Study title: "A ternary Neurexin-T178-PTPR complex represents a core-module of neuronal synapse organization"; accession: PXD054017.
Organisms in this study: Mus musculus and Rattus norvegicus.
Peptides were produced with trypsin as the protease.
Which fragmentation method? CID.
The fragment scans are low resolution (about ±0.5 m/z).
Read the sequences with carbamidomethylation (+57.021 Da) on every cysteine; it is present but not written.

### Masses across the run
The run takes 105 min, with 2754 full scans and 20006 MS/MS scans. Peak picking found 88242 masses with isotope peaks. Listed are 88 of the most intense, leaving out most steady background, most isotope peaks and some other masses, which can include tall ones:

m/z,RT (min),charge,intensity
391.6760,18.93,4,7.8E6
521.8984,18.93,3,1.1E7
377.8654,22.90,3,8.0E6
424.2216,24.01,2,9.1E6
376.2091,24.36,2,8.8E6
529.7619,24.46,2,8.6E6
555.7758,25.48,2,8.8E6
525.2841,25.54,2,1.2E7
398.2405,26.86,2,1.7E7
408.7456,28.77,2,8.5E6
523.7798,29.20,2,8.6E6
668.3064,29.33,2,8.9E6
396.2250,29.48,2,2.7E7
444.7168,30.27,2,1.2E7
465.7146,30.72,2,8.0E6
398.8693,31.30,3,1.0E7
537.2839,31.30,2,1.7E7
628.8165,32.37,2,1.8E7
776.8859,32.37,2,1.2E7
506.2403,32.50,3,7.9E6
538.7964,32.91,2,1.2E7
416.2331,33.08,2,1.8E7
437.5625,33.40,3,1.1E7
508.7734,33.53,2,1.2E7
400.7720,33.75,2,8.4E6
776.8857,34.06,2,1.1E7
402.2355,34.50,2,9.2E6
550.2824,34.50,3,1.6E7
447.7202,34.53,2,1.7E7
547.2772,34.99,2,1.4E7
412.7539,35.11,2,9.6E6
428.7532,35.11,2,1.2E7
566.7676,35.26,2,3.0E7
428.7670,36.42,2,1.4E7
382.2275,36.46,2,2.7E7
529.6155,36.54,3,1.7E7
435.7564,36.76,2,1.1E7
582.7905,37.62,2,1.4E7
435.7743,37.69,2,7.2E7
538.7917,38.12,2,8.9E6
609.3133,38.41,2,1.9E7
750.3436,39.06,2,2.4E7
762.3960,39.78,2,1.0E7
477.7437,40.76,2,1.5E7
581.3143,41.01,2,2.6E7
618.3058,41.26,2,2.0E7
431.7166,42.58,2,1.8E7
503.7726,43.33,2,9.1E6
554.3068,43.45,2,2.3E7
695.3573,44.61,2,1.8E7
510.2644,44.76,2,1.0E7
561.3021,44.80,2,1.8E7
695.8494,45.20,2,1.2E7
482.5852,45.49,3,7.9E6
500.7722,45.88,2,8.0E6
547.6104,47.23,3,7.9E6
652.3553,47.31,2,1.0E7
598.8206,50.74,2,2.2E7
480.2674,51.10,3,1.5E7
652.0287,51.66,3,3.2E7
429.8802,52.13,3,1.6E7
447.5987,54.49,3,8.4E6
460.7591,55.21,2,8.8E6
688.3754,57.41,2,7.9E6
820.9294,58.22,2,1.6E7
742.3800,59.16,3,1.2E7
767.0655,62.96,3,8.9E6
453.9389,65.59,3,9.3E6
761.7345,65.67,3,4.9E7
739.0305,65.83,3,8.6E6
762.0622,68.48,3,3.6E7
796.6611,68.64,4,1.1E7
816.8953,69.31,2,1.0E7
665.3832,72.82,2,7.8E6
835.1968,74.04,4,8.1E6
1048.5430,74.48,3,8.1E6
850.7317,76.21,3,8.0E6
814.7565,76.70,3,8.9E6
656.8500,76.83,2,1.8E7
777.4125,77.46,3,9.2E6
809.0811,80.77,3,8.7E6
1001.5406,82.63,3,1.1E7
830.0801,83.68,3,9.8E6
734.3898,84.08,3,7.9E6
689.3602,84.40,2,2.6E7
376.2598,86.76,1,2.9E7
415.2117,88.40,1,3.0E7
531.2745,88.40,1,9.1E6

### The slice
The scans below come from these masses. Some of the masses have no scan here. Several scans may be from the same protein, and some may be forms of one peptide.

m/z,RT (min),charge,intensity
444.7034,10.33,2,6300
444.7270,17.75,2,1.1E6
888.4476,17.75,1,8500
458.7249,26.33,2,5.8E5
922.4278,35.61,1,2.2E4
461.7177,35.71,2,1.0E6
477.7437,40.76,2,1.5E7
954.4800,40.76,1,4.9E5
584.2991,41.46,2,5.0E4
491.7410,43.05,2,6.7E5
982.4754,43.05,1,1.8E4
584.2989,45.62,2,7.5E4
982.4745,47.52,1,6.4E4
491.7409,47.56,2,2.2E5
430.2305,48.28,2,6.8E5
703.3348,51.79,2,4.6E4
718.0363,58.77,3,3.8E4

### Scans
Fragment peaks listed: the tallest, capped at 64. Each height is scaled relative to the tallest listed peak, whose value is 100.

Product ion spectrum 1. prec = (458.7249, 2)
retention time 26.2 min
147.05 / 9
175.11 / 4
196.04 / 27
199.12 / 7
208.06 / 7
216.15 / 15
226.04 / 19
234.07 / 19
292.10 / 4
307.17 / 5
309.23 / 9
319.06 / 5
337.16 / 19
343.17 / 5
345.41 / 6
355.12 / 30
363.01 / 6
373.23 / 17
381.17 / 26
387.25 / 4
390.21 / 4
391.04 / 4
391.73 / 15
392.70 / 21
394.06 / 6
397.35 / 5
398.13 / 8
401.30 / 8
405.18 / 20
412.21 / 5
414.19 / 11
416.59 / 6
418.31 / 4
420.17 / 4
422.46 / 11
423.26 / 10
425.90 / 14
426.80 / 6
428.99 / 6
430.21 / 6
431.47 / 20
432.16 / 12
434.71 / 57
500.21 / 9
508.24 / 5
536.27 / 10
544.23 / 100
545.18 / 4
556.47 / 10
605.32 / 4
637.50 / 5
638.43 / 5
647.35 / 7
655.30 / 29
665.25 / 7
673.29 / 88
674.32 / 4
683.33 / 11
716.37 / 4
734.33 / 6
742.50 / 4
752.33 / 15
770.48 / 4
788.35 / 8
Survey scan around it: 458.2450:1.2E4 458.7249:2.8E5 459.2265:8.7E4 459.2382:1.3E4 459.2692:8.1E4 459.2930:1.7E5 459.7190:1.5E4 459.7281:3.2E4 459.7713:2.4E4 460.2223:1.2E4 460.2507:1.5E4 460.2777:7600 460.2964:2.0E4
Marked peaks: 147.05 y1, 234.07 y2, 381.17 y3, 544.23 y4, 673.29 y5, 337.16 y5(2+), 373.23 b3, 536.27 b4, 683.33 b5, 226.04 b2-18, 355.12 b3-18, 665.25 b5-18, 752.33 b6-18, 508.24 a4, 216.15 a2 or y2-18, 655.30 y5-18 or a5, 545.18 y4 13C, 674.32 y5 13C
Candidate sequences: {"(+27.99)-SKEYFSK": 0.70, "S(+27.99)KEYFSK": 0.15}
The peaks do not settle the modification site.
Source protein: Peroxiredoxin-1 (Prdx1, P35700) (or a close relative)

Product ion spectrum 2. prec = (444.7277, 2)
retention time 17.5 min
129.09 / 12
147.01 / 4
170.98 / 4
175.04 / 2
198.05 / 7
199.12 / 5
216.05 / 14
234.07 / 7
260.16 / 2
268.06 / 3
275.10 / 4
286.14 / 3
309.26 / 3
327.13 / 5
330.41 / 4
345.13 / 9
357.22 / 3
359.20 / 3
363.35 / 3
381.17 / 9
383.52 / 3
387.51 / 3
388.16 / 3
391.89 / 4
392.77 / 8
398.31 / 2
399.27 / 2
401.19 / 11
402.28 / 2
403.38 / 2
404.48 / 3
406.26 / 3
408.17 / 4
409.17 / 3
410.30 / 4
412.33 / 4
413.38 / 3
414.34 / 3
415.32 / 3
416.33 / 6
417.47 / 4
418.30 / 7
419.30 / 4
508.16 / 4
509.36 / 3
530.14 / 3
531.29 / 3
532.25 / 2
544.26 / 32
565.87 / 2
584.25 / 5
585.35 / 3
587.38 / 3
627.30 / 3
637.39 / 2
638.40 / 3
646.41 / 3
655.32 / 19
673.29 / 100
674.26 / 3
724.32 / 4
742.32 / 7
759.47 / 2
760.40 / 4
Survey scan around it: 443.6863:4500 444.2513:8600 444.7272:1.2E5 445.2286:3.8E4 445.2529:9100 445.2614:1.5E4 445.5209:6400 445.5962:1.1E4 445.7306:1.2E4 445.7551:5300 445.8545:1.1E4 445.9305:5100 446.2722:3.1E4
Marked peaks: 147.01 y1, 234.07 y2, 381.17 y3, 544.26 y4, 673.29 y5, 401.19 y6(2+), 216.05 b2, 345.13 b3, 508.16 b4, 655.32 b5, 742.32 b6, 129.09 y1-18, 198.05 b2-18, 327.13 b3-18, 724.32 b6-18, 674.26 y5 13C
Candidate sequences: {"SKEYFSK": 0.99}
Source protein: Peroxiredoxin-1 (Prdx1, P35700) (or a close relative)

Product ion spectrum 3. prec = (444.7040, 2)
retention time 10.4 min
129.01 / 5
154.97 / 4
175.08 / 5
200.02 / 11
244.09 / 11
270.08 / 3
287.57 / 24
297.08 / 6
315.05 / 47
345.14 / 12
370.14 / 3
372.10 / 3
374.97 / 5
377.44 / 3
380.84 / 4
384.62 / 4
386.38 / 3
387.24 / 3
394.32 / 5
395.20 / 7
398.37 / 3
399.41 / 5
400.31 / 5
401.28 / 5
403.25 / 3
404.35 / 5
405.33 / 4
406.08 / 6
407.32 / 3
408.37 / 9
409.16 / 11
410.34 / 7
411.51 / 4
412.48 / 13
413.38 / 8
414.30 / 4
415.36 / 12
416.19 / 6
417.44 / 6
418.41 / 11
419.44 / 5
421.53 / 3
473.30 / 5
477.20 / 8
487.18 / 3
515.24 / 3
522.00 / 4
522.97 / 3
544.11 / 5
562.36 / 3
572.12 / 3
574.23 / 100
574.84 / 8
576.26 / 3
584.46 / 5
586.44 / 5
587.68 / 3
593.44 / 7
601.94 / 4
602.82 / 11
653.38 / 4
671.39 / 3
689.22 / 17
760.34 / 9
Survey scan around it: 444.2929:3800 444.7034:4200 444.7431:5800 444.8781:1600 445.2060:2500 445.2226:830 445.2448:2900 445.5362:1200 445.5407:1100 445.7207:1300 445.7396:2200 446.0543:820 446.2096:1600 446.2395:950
Marked peaks: 175.08 y1, 406.08 y3, 477.20 y4, 574.23 y5, 287.57 y5(2+), 689.22 y6, 345.14 y6(2+), 760.34 y7, 409.16 y8(2+), 129.01 b2, 200.02 b3, 315.05 b4, 297.08 b4-18
Candidate sequences: {"AGADPACAR": 0.99}
Source protein: Polyisoprenoid diphosphate/phosphate phosphohydrolase PLPP6 (Plpp6, Q9D4F2)

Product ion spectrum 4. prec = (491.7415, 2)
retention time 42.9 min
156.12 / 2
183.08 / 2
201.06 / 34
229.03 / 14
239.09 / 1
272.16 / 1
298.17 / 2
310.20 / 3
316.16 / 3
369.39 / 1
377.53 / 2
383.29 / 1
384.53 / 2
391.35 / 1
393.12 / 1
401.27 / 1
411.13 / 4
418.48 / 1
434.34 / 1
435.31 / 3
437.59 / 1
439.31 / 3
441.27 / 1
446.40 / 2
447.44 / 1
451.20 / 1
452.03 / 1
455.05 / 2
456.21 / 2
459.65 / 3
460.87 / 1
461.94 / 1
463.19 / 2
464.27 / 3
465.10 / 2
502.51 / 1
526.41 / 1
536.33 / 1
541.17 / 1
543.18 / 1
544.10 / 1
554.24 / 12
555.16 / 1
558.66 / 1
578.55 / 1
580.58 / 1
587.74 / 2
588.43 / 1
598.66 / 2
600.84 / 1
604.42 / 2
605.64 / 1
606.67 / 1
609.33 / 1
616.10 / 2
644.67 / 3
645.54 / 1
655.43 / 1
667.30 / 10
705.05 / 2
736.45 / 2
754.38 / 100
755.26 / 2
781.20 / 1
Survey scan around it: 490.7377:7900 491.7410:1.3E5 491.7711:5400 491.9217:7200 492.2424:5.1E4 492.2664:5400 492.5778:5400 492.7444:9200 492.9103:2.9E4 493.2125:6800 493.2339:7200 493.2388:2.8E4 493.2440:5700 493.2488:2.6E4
Marked peaks: 310.20 y2, 439.31 y3, 554.24 y4, 667.30 y5, 754.38 y6, 229.03 b2, 316.16 b3, 736.45 y6-18, 411.13 b4-18, 201.06 a2, 555.16 y4 13C, 755.26 y6 13C
Candidate sequences: {"DISLS(+27.99)EYK": 0.90}
Source protein: Peroxiredoxin-1 (Prdx1, P35700)

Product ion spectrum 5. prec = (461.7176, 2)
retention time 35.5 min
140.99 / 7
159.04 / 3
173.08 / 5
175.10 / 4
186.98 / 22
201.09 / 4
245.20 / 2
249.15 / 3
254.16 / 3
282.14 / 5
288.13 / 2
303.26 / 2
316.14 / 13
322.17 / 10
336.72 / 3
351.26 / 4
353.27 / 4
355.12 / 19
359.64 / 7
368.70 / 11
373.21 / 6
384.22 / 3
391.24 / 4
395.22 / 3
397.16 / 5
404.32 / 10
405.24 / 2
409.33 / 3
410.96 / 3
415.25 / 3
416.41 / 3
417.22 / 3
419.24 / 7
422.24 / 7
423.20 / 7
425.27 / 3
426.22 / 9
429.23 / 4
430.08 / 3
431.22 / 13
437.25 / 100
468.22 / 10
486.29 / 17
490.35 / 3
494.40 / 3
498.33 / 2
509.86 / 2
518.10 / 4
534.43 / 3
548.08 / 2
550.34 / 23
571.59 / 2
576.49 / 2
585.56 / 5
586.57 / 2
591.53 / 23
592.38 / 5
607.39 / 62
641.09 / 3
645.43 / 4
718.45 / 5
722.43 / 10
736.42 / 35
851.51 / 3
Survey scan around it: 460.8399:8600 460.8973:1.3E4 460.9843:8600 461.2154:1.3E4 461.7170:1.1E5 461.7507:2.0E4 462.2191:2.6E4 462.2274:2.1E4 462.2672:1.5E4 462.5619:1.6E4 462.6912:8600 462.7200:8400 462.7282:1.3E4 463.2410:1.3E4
Marked peaks: 175.10 y1, 322.17 y2, 437.25 y3, 550.34 y4, 607.39 y5, 736.42 y6, 368.70 y6(2+), 851.51 y7, 426.22 y7(2+), 186.98 b2, 316.14 b3, 373.21 b4, 486.29 b5, 419.24 y3-18, 718.45 y6-18, 355.12 b4-18, 468.22 b5-18, 159.04 a2, 288.13 a3
Candidate sequences: {"ADEGIS(+27.99)FR": 0.90}
Source protein: Peroxiredoxin-1 (Prdx1, P35700)

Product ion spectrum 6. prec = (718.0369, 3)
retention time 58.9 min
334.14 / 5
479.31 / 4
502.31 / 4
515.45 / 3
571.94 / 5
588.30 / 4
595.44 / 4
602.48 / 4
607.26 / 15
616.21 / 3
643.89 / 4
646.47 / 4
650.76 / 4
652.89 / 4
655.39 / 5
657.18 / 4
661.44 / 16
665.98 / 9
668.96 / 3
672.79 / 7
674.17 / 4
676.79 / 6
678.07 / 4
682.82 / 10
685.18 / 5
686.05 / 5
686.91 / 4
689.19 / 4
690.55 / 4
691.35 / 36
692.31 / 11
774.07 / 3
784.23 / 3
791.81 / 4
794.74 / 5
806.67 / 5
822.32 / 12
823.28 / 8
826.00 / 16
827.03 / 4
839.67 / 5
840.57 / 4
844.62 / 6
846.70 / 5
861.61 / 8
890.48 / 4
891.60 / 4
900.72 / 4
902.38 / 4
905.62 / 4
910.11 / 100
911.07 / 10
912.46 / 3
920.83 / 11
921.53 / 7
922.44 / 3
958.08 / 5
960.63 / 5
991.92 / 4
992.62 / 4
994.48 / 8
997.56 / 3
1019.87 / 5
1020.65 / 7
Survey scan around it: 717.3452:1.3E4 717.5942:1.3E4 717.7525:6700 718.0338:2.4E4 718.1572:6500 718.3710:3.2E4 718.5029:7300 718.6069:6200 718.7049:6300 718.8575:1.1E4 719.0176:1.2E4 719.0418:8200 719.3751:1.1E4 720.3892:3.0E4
Marked peaks: 479.31 y4, 691.35 y6, 822.32 y7, 992.62 y9, 826.00 y15(2+), 861.61 y16(2+), 910.11 y17(2+), 661.44 y18(3+), 334.14 b3, 502.31 b5, 665.98 b13(2+), 920.83 b18-18(2+), 994.48 b19-18(2+), 607.26 y17(3+) or b12-18(2+), 692.31 y6 13C, 823.28 y7 13C
Candidate sequences: {"IGYPAPNFKATAVMPDGQFK": 0.99}
Source protein: Peroxiredoxin-1 (Prdx1, P35700)

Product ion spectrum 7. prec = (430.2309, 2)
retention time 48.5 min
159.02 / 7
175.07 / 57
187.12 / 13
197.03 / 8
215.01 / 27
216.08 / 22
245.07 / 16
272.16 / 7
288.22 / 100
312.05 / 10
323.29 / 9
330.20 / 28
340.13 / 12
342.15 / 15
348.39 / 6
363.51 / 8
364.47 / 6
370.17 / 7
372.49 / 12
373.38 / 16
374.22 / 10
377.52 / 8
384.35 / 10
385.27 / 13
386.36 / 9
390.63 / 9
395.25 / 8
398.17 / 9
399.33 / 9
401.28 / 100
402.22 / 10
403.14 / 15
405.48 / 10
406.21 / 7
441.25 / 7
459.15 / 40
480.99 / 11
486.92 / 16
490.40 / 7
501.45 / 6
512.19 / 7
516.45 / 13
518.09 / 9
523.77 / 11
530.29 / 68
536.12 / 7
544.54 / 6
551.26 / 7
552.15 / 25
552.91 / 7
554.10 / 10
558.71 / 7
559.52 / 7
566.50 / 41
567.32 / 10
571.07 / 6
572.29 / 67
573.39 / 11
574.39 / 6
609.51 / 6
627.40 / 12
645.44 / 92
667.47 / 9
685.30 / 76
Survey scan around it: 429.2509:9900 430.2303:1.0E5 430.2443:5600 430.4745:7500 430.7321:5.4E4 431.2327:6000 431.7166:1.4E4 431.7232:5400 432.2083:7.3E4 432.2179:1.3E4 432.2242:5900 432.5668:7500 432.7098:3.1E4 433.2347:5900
Marked peaks: 175.07 y1, 288.22 y2, 401.28 y3, 530.29 y4, 645.44 y5, 323.29 y5(2+), 215.01 b2, 330.20 b3, 459.15 b4, 572.29 b5, 685.30 b6, 197.03 b2-18, 312.05 b3-18, 441.25 b4-18, 187.12 a2, 402.22 y3 13C, 573.39 b5 13C
Candidate sequences: {"(+27.99)-SVDEIIR": 0.65, "(+27.99)-SVDEILR": 0.20, "S(+27.99)VDEIIR": 0.05}
Source protein: Peroxiredoxin-1 (Prdx1, P35700)

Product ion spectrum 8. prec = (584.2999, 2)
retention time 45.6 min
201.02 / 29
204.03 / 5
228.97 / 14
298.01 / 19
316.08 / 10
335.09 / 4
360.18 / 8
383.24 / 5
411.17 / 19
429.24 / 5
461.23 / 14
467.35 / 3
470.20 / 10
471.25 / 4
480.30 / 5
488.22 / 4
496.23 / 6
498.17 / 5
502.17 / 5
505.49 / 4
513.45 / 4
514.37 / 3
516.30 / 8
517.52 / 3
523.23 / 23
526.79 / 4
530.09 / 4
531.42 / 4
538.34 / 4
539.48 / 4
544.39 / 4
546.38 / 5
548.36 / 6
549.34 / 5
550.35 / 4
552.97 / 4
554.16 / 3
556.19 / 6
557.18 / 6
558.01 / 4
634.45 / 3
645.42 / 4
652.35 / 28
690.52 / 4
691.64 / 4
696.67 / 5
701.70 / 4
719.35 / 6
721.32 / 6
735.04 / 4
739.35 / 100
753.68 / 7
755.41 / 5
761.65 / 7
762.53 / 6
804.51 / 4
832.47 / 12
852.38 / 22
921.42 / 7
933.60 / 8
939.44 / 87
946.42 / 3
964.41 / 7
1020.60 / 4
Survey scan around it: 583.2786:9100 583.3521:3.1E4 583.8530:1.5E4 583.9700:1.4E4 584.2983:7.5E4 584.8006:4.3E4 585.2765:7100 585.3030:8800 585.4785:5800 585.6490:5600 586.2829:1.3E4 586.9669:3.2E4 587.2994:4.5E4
Compared with scan 4, this peptide measures about 185.12 Da heavier. The peaks in common include that scan's b2 and b3. Moved by the same mass: that scan's y4 to 739.35 (y6 here), y5 to 852.38 (y7 here), y6 to 939.44 (y8 here).
Marked peaks: 204.03 y2, 360.18 y3, 523.23 y4, 652.35 y5, 739.35 y6, 852.38 y7, 939.44 y8, 470.20 y8(2+), 526.79 y9(2+), 228.97 b2, 316.08 b3, 429.24 b4, 516.30 b5, 964.41 b8, 721.32 y6-18, 921.42 y8-18, 461.23 y8-18(2+), 298.01 b3-18, 411.17 b4-18, 498.17 b5-18, 946.42 b8-18, 201.02 a2, 488.22 a5
Candidate sequences: {"DISLSEYK(+27.99)GK": 0.90}
Source protein: Peroxiredoxin-1 (Prdx1, P35700)

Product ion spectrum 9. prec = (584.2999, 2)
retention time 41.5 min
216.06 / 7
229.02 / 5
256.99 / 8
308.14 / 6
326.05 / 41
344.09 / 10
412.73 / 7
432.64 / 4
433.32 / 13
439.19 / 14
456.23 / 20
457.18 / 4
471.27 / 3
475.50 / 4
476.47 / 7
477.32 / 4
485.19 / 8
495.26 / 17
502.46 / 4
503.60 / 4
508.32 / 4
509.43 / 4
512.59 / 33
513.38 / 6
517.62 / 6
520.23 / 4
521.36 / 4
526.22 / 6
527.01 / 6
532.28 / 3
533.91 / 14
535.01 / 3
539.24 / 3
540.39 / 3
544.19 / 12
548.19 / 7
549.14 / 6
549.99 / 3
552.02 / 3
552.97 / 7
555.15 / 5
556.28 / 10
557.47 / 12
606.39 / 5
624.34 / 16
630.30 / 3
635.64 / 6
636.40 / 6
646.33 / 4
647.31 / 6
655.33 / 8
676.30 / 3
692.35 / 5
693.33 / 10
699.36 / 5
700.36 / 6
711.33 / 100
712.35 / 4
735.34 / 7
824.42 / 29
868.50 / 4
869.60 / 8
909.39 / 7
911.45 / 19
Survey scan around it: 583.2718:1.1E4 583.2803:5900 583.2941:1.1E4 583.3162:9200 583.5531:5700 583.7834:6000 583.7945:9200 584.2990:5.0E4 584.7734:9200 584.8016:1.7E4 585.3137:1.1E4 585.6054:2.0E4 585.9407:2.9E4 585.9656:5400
Marked peaks: 495.26 y4, 624.34 y5, 711.33 y6, 824.42 y7, 911.45 y8, 456.23 y8(2+), 512.59 y9(2+), 256.99 b2, 344.09 b3, 544.19 b5, 606.39 y5-18, 693.33 y6-18, 326.05 b3-18, 439.19 b4-18, 526.22 b5-18, 655.33 b6-18, 229.02 a2, 712.35 y6 13C
Candidate sequences: {"(+27.99)-DISLSEYKGK": 0.90}
Source protein: Peroxiredoxin-1 (Prdx1, P35700)

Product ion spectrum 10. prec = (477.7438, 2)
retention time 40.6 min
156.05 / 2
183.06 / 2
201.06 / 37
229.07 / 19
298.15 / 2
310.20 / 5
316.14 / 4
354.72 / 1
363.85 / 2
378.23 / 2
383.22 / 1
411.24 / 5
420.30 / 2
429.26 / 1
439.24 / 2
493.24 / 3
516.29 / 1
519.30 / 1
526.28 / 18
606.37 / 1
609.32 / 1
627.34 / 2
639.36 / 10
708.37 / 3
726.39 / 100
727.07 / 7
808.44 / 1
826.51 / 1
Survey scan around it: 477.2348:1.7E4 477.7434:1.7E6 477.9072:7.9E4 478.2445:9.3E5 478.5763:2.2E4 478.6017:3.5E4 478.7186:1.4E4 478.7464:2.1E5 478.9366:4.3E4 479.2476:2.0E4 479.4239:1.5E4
Compared with scan 4, this peptide measures about 28.00 Da lighter. Shared peaks include that scan's b2, b3, y2 and y3. Shifted by that mass: scan 4's y4 to 526.28, y5 to 639.36, y6 to 726.39.
Marked peaks: 310.20 y2, 439.24 y3, 526.28 y4, 639.36 y5, 726.39 y6, 420.30 y7(2+), 229.07 b2, 316.14 b3, 429.26 b4, 516.29 b5, 808.44 b7, 708.37 y6-18, 411.24 b4-18, 627.34 b6-18, 201.06 a2
Candidate sequences: {"DISLSEYK": 0.99}
Source protein: Peroxiredoxin-1 (Prdx1, P35700)

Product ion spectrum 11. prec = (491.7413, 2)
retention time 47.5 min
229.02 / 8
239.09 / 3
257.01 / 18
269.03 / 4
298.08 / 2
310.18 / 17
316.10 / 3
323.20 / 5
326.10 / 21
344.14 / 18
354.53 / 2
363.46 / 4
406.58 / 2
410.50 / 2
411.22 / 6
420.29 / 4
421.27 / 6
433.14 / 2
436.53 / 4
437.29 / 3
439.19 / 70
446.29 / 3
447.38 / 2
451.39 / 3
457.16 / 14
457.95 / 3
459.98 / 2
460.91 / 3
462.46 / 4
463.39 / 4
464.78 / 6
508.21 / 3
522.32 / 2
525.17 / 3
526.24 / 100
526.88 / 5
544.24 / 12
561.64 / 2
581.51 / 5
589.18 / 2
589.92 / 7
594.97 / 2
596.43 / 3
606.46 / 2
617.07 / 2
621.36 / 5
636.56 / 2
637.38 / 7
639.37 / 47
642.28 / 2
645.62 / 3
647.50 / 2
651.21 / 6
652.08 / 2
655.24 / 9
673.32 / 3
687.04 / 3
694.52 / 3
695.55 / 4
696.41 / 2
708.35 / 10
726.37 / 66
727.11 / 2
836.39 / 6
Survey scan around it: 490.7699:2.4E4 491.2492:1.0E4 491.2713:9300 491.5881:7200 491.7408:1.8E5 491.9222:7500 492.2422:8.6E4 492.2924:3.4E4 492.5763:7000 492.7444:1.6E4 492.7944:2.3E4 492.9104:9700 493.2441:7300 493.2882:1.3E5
Against scan 10, the neutral mass is about 28.00 Da heavier. The peaks in common include that scan's y2, y3, y4, y5 and y6. Shifted by that mass: that scan's b2 to 257.01, b3 to 344.14, b4 to 457.16, b5 to 544.24, b7 to 836.39.
Marked peaks: 310.18 y2, 439.19 y3, 526.24 y4, 639.37 y5, 726.37 y6, 257.01 b2, 344.14 b3, 457.16 b4, 544.24 b5, 673.32 b6, 836.39 b7, 508.21 y4-18, 621.36 y5-18, 708.35 y6-18, 239.09 b2-18, 326.10 b3-18, 655.24 b6-18, 229.02 a2, 316.10 a3
Candidate sequences: {"(+27.99)-DISLSEYK": 0.85}
Source protein: Peroxiredoxin-1 (Prdx1, P35700)

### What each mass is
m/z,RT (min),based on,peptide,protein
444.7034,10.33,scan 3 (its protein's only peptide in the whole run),AGADPACAR,Plpp6 (rests on one peptide)
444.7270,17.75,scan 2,SKEYFSK,Prdx1 (or a close relative)
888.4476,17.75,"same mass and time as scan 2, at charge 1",SKEYFSK,Prdx1 (or a close relative)
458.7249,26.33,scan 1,(+27.99)-SKEYFSK (site uncertain),Prdx1 (or a close relative)
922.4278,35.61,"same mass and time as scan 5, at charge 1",ADEGIS(+27.99)FR,Prdx1
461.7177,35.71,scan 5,ADEGIS(+27.99)FR,Prdx1
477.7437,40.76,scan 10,DISLSEYK,Prdx1
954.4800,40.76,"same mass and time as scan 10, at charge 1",DISLSEYK,Prdx1
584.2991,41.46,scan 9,(+27.99)-DISLSEYKGK,Prdx1
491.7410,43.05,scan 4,DISLS(+27.99)EYK,Prdx1
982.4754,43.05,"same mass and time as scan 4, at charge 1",DISLS(+27.99)EYK,Prdx1
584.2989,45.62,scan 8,DISLSEYK(+27.99)GK,Prdx1
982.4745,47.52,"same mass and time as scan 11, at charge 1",(+27.99)-DISLSEYK,Prdx1
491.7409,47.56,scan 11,(+27.99)-DISLSEYK,Prdx1
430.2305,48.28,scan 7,(+27.99)-SVDEIIR (site uncertain),Prdx1
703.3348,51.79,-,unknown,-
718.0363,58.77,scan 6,IGYPAPNFKATAVMPDGQFK,Prdx1

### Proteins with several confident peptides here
- Scans 1, 2, 4, 5, 6, 7, 8, 9, 10 and 11: 6 peptides of Peroxiredoxin-1 (Prdx1, P35700). These scans cover residues 8-37, 121-128, 152-158 and 191-197 of its 199 residues. 1 of the peptides could also come from a close relative.